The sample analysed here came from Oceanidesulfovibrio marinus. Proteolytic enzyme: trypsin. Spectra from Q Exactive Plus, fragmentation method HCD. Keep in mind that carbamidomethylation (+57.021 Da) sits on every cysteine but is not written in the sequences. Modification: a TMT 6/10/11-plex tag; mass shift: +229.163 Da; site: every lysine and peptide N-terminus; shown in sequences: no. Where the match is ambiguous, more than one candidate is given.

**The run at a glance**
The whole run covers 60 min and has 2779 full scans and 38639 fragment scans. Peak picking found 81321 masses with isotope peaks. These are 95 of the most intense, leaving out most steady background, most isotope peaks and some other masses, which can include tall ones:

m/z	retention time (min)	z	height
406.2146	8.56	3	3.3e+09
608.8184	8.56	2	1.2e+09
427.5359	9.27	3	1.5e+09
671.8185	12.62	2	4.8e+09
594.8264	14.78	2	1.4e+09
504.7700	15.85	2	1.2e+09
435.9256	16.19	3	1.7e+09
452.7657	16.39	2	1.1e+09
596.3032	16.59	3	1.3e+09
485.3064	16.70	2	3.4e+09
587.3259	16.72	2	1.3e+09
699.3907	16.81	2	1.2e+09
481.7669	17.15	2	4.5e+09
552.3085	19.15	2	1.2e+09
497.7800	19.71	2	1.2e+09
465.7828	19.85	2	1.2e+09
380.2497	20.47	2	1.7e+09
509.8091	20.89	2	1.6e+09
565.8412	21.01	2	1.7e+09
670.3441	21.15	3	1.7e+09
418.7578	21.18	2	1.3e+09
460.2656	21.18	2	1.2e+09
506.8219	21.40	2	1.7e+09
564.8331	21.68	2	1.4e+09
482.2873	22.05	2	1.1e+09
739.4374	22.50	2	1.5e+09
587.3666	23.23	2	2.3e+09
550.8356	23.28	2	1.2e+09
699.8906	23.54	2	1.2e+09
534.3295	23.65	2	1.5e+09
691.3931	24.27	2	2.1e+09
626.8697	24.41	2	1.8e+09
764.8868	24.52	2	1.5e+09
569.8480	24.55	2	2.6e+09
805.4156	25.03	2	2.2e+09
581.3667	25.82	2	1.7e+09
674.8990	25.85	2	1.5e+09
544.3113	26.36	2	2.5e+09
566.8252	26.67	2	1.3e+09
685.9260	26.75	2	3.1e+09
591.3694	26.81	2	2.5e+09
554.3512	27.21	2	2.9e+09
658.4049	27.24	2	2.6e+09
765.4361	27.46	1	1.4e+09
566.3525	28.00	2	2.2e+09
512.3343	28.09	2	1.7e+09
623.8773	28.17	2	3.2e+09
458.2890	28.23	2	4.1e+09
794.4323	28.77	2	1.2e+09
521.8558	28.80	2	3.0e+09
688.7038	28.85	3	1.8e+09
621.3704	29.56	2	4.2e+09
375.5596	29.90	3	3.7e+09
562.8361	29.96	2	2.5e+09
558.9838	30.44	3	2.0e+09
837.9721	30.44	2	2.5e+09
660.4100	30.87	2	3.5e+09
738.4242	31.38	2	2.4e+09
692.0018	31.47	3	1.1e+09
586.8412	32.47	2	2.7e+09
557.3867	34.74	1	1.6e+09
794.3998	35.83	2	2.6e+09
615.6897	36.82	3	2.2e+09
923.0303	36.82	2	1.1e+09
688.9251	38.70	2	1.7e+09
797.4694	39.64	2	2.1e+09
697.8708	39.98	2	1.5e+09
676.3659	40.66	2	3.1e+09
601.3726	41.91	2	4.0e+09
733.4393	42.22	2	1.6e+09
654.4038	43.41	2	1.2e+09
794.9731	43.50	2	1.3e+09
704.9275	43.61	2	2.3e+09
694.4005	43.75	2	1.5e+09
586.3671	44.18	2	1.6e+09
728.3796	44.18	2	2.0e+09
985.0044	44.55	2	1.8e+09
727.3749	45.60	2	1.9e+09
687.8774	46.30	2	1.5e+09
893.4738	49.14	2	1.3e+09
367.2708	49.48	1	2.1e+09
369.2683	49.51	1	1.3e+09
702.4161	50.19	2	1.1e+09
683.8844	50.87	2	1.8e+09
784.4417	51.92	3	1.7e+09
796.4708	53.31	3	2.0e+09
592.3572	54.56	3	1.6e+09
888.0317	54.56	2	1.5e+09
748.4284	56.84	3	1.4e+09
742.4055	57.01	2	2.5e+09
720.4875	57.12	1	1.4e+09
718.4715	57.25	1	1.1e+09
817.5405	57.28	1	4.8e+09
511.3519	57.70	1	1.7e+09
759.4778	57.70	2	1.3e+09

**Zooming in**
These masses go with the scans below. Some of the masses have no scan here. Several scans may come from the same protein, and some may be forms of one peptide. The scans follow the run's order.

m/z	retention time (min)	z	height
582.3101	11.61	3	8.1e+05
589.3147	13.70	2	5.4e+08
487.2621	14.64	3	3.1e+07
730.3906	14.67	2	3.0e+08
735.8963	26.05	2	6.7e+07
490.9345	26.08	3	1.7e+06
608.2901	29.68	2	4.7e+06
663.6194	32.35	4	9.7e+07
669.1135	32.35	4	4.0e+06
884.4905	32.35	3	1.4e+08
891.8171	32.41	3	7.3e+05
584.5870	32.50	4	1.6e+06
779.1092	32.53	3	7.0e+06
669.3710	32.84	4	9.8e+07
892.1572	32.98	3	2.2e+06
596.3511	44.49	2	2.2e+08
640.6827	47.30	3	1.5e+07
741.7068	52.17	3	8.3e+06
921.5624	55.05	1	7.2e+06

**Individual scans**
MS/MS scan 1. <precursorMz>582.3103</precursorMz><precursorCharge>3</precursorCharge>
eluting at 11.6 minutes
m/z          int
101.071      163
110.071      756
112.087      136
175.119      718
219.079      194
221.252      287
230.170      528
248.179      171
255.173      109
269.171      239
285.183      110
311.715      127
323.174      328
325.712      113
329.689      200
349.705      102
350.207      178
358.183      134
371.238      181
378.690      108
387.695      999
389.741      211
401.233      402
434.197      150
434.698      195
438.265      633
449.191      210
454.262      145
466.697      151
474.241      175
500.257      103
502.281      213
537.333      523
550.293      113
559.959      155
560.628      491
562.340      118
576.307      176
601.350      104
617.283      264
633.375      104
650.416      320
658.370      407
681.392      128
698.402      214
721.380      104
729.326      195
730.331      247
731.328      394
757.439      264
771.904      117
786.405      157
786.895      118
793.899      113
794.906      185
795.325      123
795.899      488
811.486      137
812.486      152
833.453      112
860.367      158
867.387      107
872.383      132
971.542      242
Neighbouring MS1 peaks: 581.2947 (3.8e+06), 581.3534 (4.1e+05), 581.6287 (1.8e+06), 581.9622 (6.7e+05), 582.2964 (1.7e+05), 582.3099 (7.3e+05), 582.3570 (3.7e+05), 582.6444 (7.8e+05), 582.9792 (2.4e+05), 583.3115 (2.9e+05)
Fragment assignments: 101.071 [imm(Q)], 112.087 [imm(R-NH3)], 175.119 [y1], 230.170 [cleaved tag], 323.174 [y5(2+)], 378.690 [y6-H2O(2+)], 387.695 [y6(2+)], 500.257 [y4-NH3], 502.281 [b3], 576.307 [precursor-H2O(3+)], 601.350 [b4], 658.370 [b5], 721.380 [b12(2+)], 757.439 [b6], 872.383 [y7-NH3], 971.542 [b8]
Possible identities: {"SGQVGVVDEQGRER": 0.99}
Source protein: DNA-directed RNA polymerase subunit beta' (rpoC, A0A6P1ZI03)

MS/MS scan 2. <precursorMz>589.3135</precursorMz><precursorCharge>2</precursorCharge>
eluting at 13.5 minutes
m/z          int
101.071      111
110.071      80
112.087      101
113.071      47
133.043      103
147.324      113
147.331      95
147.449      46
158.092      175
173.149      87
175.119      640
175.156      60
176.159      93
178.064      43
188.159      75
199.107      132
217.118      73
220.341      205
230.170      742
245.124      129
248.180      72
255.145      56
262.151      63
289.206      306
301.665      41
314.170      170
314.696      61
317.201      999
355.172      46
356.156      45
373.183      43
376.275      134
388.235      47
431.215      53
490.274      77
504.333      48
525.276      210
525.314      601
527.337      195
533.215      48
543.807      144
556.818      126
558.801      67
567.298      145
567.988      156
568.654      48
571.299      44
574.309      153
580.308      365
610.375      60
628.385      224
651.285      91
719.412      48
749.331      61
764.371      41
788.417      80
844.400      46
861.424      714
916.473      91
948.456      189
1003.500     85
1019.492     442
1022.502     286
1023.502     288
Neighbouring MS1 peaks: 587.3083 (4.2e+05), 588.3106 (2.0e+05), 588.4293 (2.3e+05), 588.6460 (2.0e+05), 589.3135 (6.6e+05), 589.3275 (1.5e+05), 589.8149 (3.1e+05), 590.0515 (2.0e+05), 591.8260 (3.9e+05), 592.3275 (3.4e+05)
Fragment assignments: 101.071 [imm(Q)], 112.087 [imm(R-NH3)], 133.043 [imm(C(cam))], 158.092 [y1-NH3], 175.119 [y1], 230.170 [cleaved tag], 245.124 [y2-NH3], 262.151 [y2], 289.206 [a1], 317.201 [b1], 373.183 [y3-NH3], 431.215 [y7(2+)], 527.337 [b3], 533.215 [y4-NH3], 580.308 [precursor-H2O(2+)], 610.375 [b4-H2O], 628.385 [b4], 651.285 [y5], 764.371 [y6], 788.417 [b5], 844.400 [y7-NH3], 861.424 [y7], 916.473 [b6], 1003.500 [b7]
Possible identities: {"SPLTCQSR": 0.99}
Source protein: DNA-directed RNA polymerase subunit beta' (rpoC, A0A6P1ZI03)

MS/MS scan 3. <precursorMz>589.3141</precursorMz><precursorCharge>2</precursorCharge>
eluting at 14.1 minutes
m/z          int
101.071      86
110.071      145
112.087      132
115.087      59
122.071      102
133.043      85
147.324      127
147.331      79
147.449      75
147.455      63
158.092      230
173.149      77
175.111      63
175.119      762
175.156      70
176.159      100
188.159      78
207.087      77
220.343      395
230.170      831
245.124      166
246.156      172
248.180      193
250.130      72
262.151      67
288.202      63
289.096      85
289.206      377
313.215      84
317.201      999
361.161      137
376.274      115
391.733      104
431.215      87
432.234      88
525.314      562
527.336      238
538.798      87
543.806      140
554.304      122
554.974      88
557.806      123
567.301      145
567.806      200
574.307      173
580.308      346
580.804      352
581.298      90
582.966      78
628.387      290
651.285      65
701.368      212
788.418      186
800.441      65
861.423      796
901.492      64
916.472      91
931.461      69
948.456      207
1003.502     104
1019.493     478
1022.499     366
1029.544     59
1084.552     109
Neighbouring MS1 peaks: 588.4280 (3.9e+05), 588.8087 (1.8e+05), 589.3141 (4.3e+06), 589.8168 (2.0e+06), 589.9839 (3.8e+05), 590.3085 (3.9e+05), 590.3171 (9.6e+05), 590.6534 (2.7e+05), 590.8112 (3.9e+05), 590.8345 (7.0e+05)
The same precursor as scan 2. The peaks in common include scan 2's b5, b6, b7, y1, y2, y5, y7 and y7(2+).
Fragment assignments: 101.071 [imm(Q)], 112.087 [imm(R-NH3)], 133.043 [imm(C(cam))], 158.092 [y1-NH3], 175.119 [y1], 230.170 [cleaved tag], 245.124 [y2-NH3], 262.151 [y2], 289.096 [internal CQ], 289.206 [a1], 317.201 [b1], 431.215 [y7(2+)], 527.336 [b3], 580.308 [precursor-H2O(2+)], 580.804 [precursor-NH3(2+)], 628.387 [b4], 651.285 [y5], 788.418 [b5], 861.423 [y7], 916.472 [b6], 1003.502 [b7]
Possible identities: {"SPLTCQSR": 0.98}
Source protein: DNA-directed RNA polymerase subunit beta' (rpoC, A0A6P1ZI03)

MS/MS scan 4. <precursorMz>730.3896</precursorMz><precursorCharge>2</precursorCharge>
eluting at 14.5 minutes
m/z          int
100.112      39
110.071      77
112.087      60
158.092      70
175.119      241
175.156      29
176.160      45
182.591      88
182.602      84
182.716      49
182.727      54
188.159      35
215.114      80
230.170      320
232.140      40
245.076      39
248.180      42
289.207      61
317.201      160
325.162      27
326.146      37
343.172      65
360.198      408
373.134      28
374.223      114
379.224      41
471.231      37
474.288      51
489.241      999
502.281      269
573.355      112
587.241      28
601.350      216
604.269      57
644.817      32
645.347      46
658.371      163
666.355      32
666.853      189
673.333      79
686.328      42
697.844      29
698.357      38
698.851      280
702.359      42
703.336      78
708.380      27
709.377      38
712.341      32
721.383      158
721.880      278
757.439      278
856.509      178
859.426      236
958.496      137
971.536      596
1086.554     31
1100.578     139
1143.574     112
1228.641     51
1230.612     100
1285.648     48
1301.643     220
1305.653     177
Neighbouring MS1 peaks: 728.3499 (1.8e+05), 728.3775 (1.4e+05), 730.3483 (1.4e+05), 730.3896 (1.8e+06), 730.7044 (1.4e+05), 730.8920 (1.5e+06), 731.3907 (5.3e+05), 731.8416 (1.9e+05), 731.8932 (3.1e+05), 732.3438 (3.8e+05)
Compared with scan 1, this peptide measures about 285.14 Da lighter. Recurring here: that scan's b3, b4, b5, b6, b8 and y1.
Fragment assignments: 112.087 [imm(R-NH3)], 158.092 [y1-NH3], 175.119 [y1], 215.114 [y2-NH3], 230.170 [cleaved tag], 232.140 [y2], 245.076 [internal DE], 289.207 [a1], 317.201 [b1], 343.172 [y3-NH3], 360.198 [y3], 373.134 [internal DEQ], 374.223 [b2], 471.231 [y4-H2O], 474.288 [a3], 489.241 [y4], 502.281 [b3], 573.355 [a4], 587.241 [y5-NH3], 601.350 [b4], 604.269 [y5], 658.371 [b5], 703.336 [y6], 721.383 [precursor-H2O(2+)], 721.880 [precursor-NH3(2+)], 757.439 [b6], 856.509 [b7], 859.426 [y8], 958.496 [y9], 971.536 [b8], 1086.554 [y10], 1100.578 [b9], 1143.574 [y11], 1228.641 [b10], 1285.648 [b11]
Possible identities: {"SGQVGVVDEQGR": 0.99}
Source protein: DNA-directed RNA polymerase subunit beta' (rpoC, A0A6P1ZI03)

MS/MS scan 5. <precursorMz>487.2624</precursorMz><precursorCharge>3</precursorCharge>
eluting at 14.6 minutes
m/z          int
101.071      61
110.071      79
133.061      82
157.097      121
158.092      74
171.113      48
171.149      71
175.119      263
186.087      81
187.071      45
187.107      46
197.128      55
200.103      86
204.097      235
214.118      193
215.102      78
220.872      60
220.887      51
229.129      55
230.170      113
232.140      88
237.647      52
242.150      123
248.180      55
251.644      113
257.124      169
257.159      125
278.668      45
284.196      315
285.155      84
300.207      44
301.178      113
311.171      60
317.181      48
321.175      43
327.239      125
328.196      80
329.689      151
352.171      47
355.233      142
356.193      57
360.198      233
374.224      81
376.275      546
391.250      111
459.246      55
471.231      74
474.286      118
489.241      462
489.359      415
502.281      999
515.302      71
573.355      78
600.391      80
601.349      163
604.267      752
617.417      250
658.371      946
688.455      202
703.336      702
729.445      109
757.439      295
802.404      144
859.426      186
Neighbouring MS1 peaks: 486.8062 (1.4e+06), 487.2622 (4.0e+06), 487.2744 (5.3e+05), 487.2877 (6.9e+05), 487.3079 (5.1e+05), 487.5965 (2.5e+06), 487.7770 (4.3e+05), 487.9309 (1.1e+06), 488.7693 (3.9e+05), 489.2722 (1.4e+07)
Same neutral mass as scan 4, in a different charge state and at about the same time. The peaks in common include that scan's b6, y1, y2, y3, y4, y5, y6 and y8.
Fragment assignments: 101.071 [imm(Q)], 157.097 [internal VG], 158.092 [y1-NH3], 175.119 [y1], 186.087 [internal GQ], 187.107 [internal VD-CO], 215.102 [internal VD], 230.170 [cleaved tag], 232.140 [y2], 285.155 [internal GQV], 352.171 [y6(2+)], 355.233 [internal VGVV], 360.198 [y3], 374.224 [b2], 471.231 [y4-H2O], 474.286 [a3], 489.241 [y4], 502.281 [b3], 573.355 [a4], 601.349 [b4], 604.267 [y5], 658.371 [b5], 703.336 [y6], 729.445 [a6], 757.439 [b6], 802.404 [y7], 859.426 [y8]
Possible identities: {"SGQVGVVDEQGR": 0.99}
Source protein: DNA-directed RNA polymerase subunit beta' (rpoC, A0A6P1ZI03)

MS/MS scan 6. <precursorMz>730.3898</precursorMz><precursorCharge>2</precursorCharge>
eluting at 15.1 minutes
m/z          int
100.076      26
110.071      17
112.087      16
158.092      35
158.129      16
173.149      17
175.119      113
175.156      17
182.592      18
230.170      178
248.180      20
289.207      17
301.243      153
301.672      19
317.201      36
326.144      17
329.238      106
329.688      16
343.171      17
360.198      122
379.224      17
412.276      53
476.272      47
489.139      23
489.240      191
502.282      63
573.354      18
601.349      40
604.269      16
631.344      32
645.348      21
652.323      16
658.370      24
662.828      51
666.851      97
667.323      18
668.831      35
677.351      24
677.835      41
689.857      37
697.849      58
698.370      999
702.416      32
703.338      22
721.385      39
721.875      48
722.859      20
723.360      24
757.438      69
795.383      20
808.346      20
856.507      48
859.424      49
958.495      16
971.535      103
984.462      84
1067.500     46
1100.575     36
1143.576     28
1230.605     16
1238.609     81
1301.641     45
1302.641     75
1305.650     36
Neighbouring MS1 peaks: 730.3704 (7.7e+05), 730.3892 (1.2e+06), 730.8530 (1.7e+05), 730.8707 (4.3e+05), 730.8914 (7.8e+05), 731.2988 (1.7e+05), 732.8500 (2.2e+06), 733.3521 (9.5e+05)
Same neutral mass as scan 5, in a different charge state and at about the same time. Shared peaks include that scan's b5, b6, y1, y3, y4, y5, y6 and y8.
Fragment assignments: 112.087 [imm(R-NH3)], 158.092 [y1-NH3], 175.119 [y1], 230.170 [cleaved tag], 289.207 [a1], 317.201 [b1], 343.171 [y3-NH3], 360.198 [y3], 489.240 [y4], 502.282 [b3], 573.354 [a4], 601.349 [b4], 604.269 [y5], 658.370 [b5], 703.338 [y6], 721.385 [precursor-H2O(2+)], 721.875 [precursor-NH3(2+)], 757.438 [b6], 856.507 [b7], 859.424 [y8], 958.495 [y9], 971.535 [b8], 1100.575 [b9], 1143.576 [y11]
Possible identities: {"SGQVGVVDEQGR": 0.99}
Source protein: DNA-directed RNA polymerase subunit beta' (rpoC, A0A6P1ZI03)

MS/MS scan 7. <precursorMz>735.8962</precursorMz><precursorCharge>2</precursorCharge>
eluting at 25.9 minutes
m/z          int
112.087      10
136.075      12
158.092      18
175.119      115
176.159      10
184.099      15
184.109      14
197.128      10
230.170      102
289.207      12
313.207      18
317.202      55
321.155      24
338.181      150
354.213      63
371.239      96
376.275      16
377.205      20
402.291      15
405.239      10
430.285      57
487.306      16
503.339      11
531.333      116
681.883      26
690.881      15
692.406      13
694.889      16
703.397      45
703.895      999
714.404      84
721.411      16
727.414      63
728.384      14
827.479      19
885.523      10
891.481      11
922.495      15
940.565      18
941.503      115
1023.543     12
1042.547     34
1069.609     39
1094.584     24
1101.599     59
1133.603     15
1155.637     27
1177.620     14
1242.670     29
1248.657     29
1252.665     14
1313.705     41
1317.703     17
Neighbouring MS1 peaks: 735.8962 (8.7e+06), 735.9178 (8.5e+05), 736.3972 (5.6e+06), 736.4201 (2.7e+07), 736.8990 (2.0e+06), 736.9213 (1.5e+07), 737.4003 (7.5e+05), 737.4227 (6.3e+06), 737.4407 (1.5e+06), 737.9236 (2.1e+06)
Fragment assignments: 112.087 [imm(R-NH3)], 136.075 [imm(Y)], 158.092 [y1-NH3], 175.119 [y1], 230.170 [cleaved tag], 321.155 [y2-NH3], 338.181 [y2], 377.205 [b1], 703.895 [precursor-CH4SO(2+)], 827.479 [b6-CH4SO], 891.481 [b6], 922.495 [y7], 940.565 [b7-CH4SO], 1023.543 [y8], 1069.609 [b8-CH4SO], 1094.584 [y9], 1133.603 [b8]
Possible identities: {"M[+15.9949]ATQTIIEYR": 0.90}
Source protein: DNA-directed RNA polymerase subunit beta' (rpoC, A0A6P1ZI03)

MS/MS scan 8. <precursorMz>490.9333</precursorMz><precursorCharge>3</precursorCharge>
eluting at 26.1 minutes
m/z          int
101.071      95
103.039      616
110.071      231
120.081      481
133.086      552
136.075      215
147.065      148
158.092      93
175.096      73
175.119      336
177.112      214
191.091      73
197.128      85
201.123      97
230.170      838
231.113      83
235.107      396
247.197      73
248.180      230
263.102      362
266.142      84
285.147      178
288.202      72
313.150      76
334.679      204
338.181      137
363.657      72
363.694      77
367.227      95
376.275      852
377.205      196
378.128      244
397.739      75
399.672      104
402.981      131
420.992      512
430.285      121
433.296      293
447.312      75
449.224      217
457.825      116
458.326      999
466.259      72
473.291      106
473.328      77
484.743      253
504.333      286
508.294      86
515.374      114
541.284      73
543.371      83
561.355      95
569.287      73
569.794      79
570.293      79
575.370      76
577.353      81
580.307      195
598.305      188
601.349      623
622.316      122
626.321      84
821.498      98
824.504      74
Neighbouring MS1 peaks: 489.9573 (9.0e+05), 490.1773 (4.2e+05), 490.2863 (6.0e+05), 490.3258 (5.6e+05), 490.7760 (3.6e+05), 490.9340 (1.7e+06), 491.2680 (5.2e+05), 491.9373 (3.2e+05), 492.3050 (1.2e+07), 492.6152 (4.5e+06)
Same neutral mass as scan 7, at another charge and at about the same time. Recurring here: that scan's b1, y1 and y2.
Fragment assignments: 101.071 [imm(Q)], 136.075 [imm(Y)], 158.092 [y1-NH3], 175.119 [y1], 230.170 [cleaved tag], 338.181 [y2], 377.205 [b1], 580.307 [y4]
Possible identities: {"M[+15.9949]ATQTIIEYR": 0.90}
Source protein: DNA-directed RNA polymerase subunit beta' (rpoC, A0A6P1ZI03)

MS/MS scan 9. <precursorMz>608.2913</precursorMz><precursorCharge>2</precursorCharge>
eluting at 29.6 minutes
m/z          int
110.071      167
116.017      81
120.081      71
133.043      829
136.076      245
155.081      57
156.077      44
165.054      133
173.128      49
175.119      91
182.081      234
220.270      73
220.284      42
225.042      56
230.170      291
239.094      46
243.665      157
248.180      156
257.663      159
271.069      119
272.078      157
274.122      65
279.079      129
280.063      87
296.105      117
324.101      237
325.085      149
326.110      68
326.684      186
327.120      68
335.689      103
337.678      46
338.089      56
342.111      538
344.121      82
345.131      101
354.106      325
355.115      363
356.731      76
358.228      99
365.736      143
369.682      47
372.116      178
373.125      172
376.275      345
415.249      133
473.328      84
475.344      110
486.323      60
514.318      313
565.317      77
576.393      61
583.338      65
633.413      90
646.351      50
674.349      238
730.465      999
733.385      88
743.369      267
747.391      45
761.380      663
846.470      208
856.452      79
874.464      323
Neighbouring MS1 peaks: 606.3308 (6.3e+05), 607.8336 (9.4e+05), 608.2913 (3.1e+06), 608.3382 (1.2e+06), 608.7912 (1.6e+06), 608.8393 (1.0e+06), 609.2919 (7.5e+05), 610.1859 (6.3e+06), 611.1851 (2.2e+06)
Fragment assignments: 133.043 [imm(C(cam))], 136.076 [imm(Y)], 182.081 [y1], 230.170 [cleaved tag], 324.101 [y2-H2O], 342.111 [y2], 358.228 [b1], 415.249 [b2], 486.323 [a3], 514.318 [b3], 646.351 [a4], 674.349 [b4], 733.385 [a5], 743.369 [b5-H2O], 761.380 [b5], 846.470 [a6], 856.452 [b6-H2O], 874.464 [b6]
Possible identities: {"QGVCSLCY": 0.99}
Source protein: DNA-directed RNA polymerase subunit beta' (rpoC, A0A6P1ZI03)

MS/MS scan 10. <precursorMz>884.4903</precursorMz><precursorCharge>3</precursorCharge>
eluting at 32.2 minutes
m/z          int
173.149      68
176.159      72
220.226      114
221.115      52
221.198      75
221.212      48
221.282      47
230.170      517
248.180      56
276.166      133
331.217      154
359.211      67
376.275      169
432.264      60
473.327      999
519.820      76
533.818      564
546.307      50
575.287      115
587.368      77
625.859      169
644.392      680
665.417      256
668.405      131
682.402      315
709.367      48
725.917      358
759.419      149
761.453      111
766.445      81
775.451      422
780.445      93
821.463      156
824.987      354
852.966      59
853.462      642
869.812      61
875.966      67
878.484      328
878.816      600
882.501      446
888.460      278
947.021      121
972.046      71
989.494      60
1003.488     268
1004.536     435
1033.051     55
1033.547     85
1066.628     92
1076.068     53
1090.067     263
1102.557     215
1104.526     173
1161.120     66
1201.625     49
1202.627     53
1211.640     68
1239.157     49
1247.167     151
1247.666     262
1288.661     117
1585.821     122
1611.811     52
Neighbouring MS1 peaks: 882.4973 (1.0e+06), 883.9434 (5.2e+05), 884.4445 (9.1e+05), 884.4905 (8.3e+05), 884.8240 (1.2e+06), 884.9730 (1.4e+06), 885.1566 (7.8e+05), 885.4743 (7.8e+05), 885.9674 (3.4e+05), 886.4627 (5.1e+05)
Fragment assignments: 230.170 [cleaved tag], 331.217 [b1], 376.275 [y1], 432.264 [b2], 473.327 [y2], 533.818 [b5(2+)], 546.307 [b3], 587.368 [y3], 625.859 [b7(2+)], 644.392 [y4], 682.402 [b8(2+)], 709.367 [b4], 725.917 [b9(2+)], 759.419 [y5], 766.445 [b10-H2O(2+)], 775.451 [b10(2+)], 824.987 [b11(2+)], 878.484 [precursor-H2O(3+)], 878.816 [precursor-NH3(3+)], 882.501 [b12(2+)], 888.460 [y6], 947.021 [b13(2+)], 972.046 [y14(2+)], 1003.488 [y7], 1004.536 [b14(2+)], 1033.051 [b15(2+)], 1033.547 [b15(2+) iso1], 1066.628 [b5], 1090.067 [b16(2+)], 1102.557 [y8], 1161.120 [y17(2+)], 1201.625 [y9], 1202.627 [y9 iso1], 1288.661 [y10], 1585.821 [y13]
Possible identities: {"TTNYKPSISVVDEDGNPK": 0.99}
Source protein: DNA-directed RNA polymerase subunit beta' (rpoC, A0A6P1ZI03)

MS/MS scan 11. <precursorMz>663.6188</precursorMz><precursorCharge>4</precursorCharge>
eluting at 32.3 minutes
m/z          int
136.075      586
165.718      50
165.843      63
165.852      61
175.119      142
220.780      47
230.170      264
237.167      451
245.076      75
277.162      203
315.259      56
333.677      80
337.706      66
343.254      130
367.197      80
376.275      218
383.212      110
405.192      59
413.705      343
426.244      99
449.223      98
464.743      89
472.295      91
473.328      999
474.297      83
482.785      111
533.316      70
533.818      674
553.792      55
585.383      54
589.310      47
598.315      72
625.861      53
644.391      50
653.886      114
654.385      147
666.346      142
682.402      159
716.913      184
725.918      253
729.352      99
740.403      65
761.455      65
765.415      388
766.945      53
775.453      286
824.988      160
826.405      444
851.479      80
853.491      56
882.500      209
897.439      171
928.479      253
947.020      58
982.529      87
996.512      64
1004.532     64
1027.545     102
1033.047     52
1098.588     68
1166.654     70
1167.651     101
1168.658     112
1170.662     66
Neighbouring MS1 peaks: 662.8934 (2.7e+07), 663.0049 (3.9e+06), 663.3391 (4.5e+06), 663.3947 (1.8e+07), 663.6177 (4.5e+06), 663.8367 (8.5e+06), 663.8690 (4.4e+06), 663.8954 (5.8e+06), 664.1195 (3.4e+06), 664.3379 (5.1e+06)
The same neutral mass as scan 10, at another charge and at about the same time. The peaks in common include scan 10's b11(2+), b12(2+), b13(2+), b14(2+), b15(2+), y1, y2 and y4.
Fragment assignments: 136.075 [imm(Y)], 230.170 [cleaved tag], 237.167 [y2(2+)], 245.076 [internal DE], 376.275 [y1], 473.328 [y2], 533.818 [b5(2+)], 625.861 [b7(2+)], 644.391 [y4], 682.402 [b8(2+)], 716.913 [b9-H2O(2+)], 725.918 [b9(2+)], 766.945 [b10-NH3(2+)], 775.453 [b10(2+)], 824.988 [b11(2+)], 882.500 [b12(2+)], 947.020 [b13(2+)], 1004.532 [b14(2+)], 1033.047 [b15(2+)]
Possible identities: {"TTNYKPSISVVDEDGNPK": 0.99}
Source protein: DNA-directed RNA polymerase subunit beta' (rpoC, A0A6P1ZI03)
Probable co-eluting peptide: IELHELVSR/2 at m/z 662.89, with 175.119 [y1], 472.295 [b2], 585.383 [b3], 740.403 [y6], 851.479 [b5], 853.491 [y7], 982.529 [y8]

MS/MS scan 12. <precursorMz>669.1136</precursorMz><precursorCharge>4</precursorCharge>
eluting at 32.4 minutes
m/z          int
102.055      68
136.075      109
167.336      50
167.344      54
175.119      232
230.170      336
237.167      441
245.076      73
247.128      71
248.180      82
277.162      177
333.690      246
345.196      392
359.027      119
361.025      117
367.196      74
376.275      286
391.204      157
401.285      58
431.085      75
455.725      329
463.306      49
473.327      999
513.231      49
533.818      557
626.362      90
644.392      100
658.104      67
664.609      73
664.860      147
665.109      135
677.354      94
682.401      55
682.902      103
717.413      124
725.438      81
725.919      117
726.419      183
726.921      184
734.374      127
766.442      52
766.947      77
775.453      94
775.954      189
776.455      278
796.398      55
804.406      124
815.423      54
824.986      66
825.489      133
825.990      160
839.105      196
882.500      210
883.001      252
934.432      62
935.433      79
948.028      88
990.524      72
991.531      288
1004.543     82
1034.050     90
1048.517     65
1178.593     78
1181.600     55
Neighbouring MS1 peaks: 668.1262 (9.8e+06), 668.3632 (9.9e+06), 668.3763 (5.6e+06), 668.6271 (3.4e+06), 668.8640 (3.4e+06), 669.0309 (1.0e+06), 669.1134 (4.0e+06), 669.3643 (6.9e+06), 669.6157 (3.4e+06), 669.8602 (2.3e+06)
Relative to scan 10, the neutral mass is about 21.98 Da heavier. Shared peaks include scan 10's b8(2+), b9(2+), b10(2+), b11(2+), b12(2+), y1, y2 and y4.
Fragment assignments: 102.055 [imm(E)], 136.075 [imm(Y)], 230.170 [cleaved tag], 237.167 [y2(2+)], 245.076 [internal DE], 376.275 [y1], 391.204 [y5(2+)], 455.725 [y6(2+)], 473.327 [y2], 533.818 [b5(2+)], 644.392 [y4], 664.609 [precursor-H2O(4+)], 664.860 [precursor-NH3(4+)], 665.109 [precursor-NH3(4+) iso1], 682.401 [b8(2+)], 725.919 [b9(2+)], 726.419 [b9(2+) iso1], 726.921 [b9(2+) iso2], 766.442 [b10-H2O(2+)], 766.947 [b10-H2O(2+) iso1], 775.453 [b10(2+)], 804.406 [y13(2+)], 824.986 [b11(2+)], 882.500 [b12(2+)], 883.001 [b12(2+) iso1]
Possible identities: {"TTNYKPSISVVDEDGNPK + a sodium ion in place of a proton (+21.982 Da) (site open)": 0.90}
Source protein: DNA-directed RNA polymerase subunit beta' (rpoC, A0A6P1ZI03)

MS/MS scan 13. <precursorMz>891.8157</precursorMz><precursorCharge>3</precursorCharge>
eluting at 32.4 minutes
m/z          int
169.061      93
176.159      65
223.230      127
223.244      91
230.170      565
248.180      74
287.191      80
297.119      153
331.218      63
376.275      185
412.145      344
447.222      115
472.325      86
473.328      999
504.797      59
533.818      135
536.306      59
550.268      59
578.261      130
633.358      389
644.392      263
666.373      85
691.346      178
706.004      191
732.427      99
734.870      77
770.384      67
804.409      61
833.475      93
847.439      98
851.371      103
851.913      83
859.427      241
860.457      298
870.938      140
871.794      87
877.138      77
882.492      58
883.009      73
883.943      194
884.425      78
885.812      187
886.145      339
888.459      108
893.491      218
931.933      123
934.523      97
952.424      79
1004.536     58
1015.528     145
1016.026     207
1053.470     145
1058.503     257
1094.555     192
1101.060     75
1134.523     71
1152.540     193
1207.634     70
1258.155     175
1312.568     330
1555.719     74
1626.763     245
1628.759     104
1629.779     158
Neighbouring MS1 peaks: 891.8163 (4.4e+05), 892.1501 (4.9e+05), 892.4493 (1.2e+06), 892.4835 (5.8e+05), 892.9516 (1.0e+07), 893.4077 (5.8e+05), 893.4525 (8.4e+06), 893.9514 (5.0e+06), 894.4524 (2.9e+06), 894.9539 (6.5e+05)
Fragment assignments: 230.170 [cleaved tag], 331.218 [b1], 376.275 [y1], 473.328 [y2], 533.818 [b5(2+)], 644.392 [y4], 732.427 [internal NYKP], 804.409 [y13(2+)], 885.812 [precursor-H2O(3+)], 886.145 [precursor-NH3(3+)], 888.459 [y6], 893.491 [b12(2+)], 1015.528 [b14(2+)], 1016.026 [b14(2+) iso1], 1101.060 [b16(2+)]
Possible identities: {"TTNYKPSISVVDEDGNPK plus a sodium ion in place of a proton (+21.982 Da), site not determined": 0.40}
Source protein: DNA-directed RNA polymerase subunit beta' (rpoC, A0A6P1ZI03), if the peptide is right

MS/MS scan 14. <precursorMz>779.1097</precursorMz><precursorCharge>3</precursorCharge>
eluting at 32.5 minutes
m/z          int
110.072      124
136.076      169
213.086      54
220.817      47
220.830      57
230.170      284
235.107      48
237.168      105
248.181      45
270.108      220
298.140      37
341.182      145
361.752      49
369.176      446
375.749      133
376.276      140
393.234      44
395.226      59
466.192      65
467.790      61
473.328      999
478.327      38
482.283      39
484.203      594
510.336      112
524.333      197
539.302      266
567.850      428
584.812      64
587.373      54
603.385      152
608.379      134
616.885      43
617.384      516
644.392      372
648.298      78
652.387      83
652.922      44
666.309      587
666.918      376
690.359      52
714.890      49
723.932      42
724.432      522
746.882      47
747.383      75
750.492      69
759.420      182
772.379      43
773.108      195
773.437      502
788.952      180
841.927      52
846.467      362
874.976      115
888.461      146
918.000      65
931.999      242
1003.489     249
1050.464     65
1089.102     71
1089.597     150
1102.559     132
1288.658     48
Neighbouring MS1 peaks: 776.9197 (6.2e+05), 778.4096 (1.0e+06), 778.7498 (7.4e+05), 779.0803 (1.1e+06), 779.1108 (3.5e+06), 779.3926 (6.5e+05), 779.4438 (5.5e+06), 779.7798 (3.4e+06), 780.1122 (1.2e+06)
Relative to scan 11, this peptide measures about 316.14 Da lighter. Shared peaks include that scan's y1, y2, y2(2+) and y4. Moved by the same mass, divided by the ion's charge: that scan's b5(2+) to 375.749 (b2(2+) here), b7(2+) to 467.790 (b4(2+) here), b8(2+) to 524.333 (b5(2+) here), b9(2+) to 567.850 (b6(2+) here), b10(2+) to 617.384 (b7(2+) here).
Fragment assignments: 136.076 [imm(Y)], 230.170 [cleaved tag], 237.168 [y2(2+)], 375.749 [b2(2+)], 376.276 [y1], 393.234 [b1], 467.790 [b4(2+)], 473.328 [y2], 524.333 [b5(2+)], 567.850 [b6(2+)], 587.373 [y3], 608.379 [b7-H2O(2+)], 617.384 [b7(2+)], 644.392 [y4], 666.918 [b8(2+)], 724.432 [b9(2+)], 750.492 [b2], 759.420 [y5], 773.108 [precursor-H2O(3+)], 773.437 [precursor-NH3(3+)], 788.952 [b10(2+)], 846.467 [b11(2+)], 874.976 [b12(2+)], 888.461 [y6], 931.999 [b13(2+)], 1003.489 [y7], 1102.559 [y8], 1288.658 [y10]
Possible identities: {"YKPSISVVDEDGNPK": 0.99}
Source protein: DNA-directed RNA polymerase subunit beta' (rpoC, A0A6P1ZI03)

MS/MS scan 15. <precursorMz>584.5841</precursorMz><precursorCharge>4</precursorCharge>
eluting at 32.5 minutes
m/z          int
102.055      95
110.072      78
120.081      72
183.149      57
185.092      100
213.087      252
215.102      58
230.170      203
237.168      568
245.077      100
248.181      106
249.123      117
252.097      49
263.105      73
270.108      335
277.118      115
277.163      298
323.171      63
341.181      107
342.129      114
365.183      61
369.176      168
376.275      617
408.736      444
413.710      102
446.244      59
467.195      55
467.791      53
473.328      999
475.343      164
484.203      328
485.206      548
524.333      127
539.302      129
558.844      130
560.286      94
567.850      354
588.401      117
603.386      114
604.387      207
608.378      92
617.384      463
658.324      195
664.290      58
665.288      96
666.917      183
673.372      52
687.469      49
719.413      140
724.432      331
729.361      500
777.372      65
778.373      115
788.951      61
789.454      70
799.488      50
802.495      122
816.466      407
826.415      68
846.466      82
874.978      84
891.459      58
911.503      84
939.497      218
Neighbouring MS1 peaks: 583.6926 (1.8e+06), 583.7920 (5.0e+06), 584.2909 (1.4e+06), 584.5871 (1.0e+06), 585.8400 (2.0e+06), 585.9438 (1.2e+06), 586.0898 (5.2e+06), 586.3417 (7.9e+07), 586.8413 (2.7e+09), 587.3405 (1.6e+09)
The same neutral mass as scan 14, at another charge and at about the same time. The peaks in common include scan 14's b8(2+), b9(2+), b10(2+), b11(2+), b12(2+), y1, y2 and y2(2+).
Fragment assignments: 102.055 [imm(E)], 230.170 [cleaved tag], 237.168 [y2(2+)], 376.275 [y1], 467.791 [b4(2+)], 473.328 [y2], 524.333 [b5(2+)], 558.844 [b6-H2O(2+)], 567.850 [b6(2+)], 608.378 [b7-H2O(2+)], 617.384 [b7(2+)], 666.917 [b8(2+)], 724.432 [b9(2+)], 788.951 [b10(2+)], 789.454 [b10(2+) iso1], 846.466 [b11(2+)], 874.978 [b12(2+)]
Possible identities: {"YKPSISVVDEDGNPK": 0.99}
Source protein: DNA-directed RNA polymerase subunit beta' (rpoC, A0A6P1ZI03)

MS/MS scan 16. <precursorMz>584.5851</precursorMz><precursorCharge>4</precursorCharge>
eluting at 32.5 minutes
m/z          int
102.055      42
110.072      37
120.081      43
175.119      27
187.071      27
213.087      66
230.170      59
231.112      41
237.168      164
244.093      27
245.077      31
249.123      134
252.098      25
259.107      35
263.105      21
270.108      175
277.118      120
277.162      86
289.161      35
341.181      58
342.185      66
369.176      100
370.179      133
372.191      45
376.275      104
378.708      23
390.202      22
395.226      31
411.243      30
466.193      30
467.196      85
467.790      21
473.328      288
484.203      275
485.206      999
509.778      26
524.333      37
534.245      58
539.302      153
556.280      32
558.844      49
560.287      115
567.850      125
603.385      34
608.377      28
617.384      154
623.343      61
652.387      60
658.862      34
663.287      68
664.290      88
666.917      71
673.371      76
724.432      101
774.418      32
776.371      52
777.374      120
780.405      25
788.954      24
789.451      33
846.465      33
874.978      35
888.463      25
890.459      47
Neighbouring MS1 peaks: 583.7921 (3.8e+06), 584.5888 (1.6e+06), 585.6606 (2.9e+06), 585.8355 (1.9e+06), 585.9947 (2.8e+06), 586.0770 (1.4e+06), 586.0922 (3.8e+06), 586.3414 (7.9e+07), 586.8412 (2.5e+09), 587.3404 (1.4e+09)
The same precursor as scan 15 and at about the same time. Recurring here: scan 15's b8(2+), b9(2+), b10(2+), b11(2+), b12(2+), y1, y2 and y2(2+).
Fragment assignments: 102.055 [imm(E)], 230.170 [cleaved tag], 237.168 [y2(2+)], 376.275 [y1], 467.790 [b4(2+)], 473.328 [y2], 524.333 [b5(2+)], 558.844 [b6-H2O(2+)], 567.850 [b6(2+)], 608.377 [b7-H2O(2+)], 617.384 [b7(2+)], 666.917 [b8(2+)], 724.432 [b9(2+)], 788.954 [b10(2+)], 789.451 [b10(2+) iso1], 846.465 [b11(2+)], 874.978 [b12(2+)], 888.463 [y6]
Possible identities: {"YKPSISVVDEDGNPK": 0.99}
Source protein: DNA-directed RNA polymerase subunit beta' (rpoC, A0A6P1ZI03)

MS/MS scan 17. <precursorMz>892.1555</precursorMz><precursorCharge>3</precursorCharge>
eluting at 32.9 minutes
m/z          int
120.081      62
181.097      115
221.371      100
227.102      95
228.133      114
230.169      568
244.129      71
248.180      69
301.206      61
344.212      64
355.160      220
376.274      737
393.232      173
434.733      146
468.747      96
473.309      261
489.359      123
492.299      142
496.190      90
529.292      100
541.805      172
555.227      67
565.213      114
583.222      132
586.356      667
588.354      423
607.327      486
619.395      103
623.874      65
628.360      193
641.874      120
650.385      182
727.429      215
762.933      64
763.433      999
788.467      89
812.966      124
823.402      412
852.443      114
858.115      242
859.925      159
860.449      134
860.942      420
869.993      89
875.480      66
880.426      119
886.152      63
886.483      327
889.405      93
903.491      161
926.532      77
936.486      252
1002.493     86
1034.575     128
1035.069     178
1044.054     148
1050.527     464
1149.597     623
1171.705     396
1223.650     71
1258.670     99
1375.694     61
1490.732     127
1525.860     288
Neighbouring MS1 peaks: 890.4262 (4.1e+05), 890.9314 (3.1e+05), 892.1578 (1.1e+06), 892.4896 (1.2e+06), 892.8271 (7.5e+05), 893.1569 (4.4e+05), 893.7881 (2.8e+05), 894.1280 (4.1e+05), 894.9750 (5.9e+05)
Fragment assignments: 227.102 [internal PE], 228.133 [internal IN], 230.169 [cleaved tag], 355.160 [internal PEQ], 376.274 [y1], 393.232 [b1], 473.309 [y4(2+)], 492.299 [b2], 586.356 [y6(2+)], 588.354 [y3], 607.327 [b3], 641.874 [y7-NH3(2+)], 650.385 [y7(2+)], 763.433 [y9(2+)], 812.966 [y10(2+)], 823.402 [b5], 869.993 [y11(2+)], 886.152 [precursor-H2O(3+)], 886.483 [precursor-NH3(3+)], 926.532 [y12(2+)], 936.486 [b6], 1034.575 [y14(2+)], 1035.069 [y14(2+) iso1], 1044.054 [b14(2+)], 1050.527 [b7], 1149.597 [b8], 1171.705 [y6], 1375.694 [b10], 1525.860 [y9]
Possible identities: {"YVDSEINVPEQPEKPDK": 0.99}
Source protein: DNA-directed RNA polymerase subunit beta' (rpoC, A0A6P1ZI03)

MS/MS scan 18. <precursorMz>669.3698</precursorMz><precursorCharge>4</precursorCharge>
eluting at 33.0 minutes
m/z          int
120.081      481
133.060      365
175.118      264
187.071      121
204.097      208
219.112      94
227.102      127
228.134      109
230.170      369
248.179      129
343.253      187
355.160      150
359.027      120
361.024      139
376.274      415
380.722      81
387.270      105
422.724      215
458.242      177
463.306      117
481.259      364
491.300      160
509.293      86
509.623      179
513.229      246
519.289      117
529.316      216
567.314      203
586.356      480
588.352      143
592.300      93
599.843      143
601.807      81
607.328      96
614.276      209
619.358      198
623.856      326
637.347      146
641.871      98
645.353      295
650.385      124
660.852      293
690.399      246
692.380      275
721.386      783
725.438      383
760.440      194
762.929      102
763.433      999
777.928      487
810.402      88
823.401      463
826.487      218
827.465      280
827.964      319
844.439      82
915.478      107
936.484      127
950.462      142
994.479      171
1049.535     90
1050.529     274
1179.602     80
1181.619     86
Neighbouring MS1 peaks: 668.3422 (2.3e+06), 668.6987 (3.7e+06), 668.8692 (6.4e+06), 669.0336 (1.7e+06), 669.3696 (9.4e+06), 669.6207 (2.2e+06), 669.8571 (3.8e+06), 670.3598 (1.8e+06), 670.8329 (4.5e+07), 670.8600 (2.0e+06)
Same neutral mass as scan 17, at another charge and at about the same time. Recurring here: that scan's b5, b6, b7, y1, y3, y6(2+), y7(2+) and y9(2+).
Fragment assignments: 230.170 [cleaved tag], 355.160 [internal PEQ], 376.274 [y1], 491.300 [y2], 509.293 [y9(3+)], 529.316 [y5-NH3(2+)], 586.356 [y6(2+)], 588.352 [y3], 607.328 [b3], 641.871 [y7-NH3(2+)], 650.385 [y7(2+)], 763.433 [y9(2+)], 823.401 [b5], 936.484 [b6], 1050.529 [b7]
Possible identities: {"YVDSEINVPEQPEKPDK": 0.99}
Source protein: DNA-directed RNA polymerase subunit beta' (rpoC, A0A6P1ZI03)

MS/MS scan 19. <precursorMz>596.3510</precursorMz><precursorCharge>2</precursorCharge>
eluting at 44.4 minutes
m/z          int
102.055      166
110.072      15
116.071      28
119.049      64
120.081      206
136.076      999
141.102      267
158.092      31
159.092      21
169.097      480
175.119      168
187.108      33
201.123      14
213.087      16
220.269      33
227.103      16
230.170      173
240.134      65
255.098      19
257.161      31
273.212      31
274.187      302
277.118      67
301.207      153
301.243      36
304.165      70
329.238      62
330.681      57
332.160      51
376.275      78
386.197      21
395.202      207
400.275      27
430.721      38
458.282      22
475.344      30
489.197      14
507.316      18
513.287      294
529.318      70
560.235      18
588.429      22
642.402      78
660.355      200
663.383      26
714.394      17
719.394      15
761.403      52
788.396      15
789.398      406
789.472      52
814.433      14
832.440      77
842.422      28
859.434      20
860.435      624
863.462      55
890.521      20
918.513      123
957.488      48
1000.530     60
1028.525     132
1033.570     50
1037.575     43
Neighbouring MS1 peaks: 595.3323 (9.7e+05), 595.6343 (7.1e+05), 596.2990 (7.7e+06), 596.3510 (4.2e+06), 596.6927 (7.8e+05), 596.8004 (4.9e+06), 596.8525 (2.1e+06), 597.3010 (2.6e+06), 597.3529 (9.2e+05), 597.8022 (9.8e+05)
Fragment assignments: 102.055 [imm(E)], 120.081 [imm(F)], 158.092 [y1-NH3], 175.119 [y1], 230.170 [cleaved tag], 257.161 [y2-NH3], 274.187 [y2], 301.243 [a1], 329.238 [b1], 400.275 [b2], 529.318 [b3], 642.402 [b4], 663.383 [y5], 789.472 [b5], 863.462 [y7], 890.521 [a6], 918.513 [b6]
Possible identities: {"VAELFEVR": 0.99}
Source protein: DNA-directed RNA polymerase subunit beta' (rpoC, A0A6P1ZI03)

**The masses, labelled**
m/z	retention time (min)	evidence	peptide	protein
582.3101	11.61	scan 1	SGQVGVVDEQGRER	rpoC
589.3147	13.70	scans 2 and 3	SPLTCQSR	rpoC
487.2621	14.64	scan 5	SGQVGVVDEQGR	rpoC
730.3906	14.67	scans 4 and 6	SGQVGVVDEQGR	rpoC
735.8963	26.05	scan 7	M[+15.9949]ATQTIIEYR	rpoC
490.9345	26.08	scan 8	M[+15.9949]ATQTIIEYR	rpoC
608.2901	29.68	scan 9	QGVCSLCY	rpoC
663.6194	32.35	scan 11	TTNYKPSISVVDEDGNPK	rpoC
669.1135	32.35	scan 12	TTNYKPSISVVDEDGNPK plus a sodium ion in place of a proton (+21.982 Da), site not determined	rpoC
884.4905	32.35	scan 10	TTNYKPSISVVDEDGNPK	rpoC
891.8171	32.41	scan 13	TTNYKPSISVVDEDGNPK and a sodium ion in place of a proton (+21.982 Da), position not fixed by the fragments (only a guess)	rpoC, if the peptide is right
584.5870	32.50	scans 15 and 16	YKPSISVVDEDGNPK	rpoC
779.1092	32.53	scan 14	YKPSISVVDEDGNPK	rpoC
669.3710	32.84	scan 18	YVDSEINVPEQPEKPDK	rpoC
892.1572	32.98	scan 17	YVDSEINVPEQPEKPDK	rpoC
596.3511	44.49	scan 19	VAELFEVR	rpoC
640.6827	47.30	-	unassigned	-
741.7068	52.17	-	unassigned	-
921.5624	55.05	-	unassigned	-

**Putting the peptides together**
- Scans 1, 2, 3, 4, 5, 6, 7, 8, 9, 10, 11, 12, 14, 15, 16, 17, 18 and 19: 9 peptides of DNA-directed RNA polymerase subunit beta' (rpoC, A0A6P1ZI03). These scans cover residues 878-893, 973-986, 1050-1077, 1130-1137 and 1354-1370 of its 1384 residues. Scan 13 may belong here too.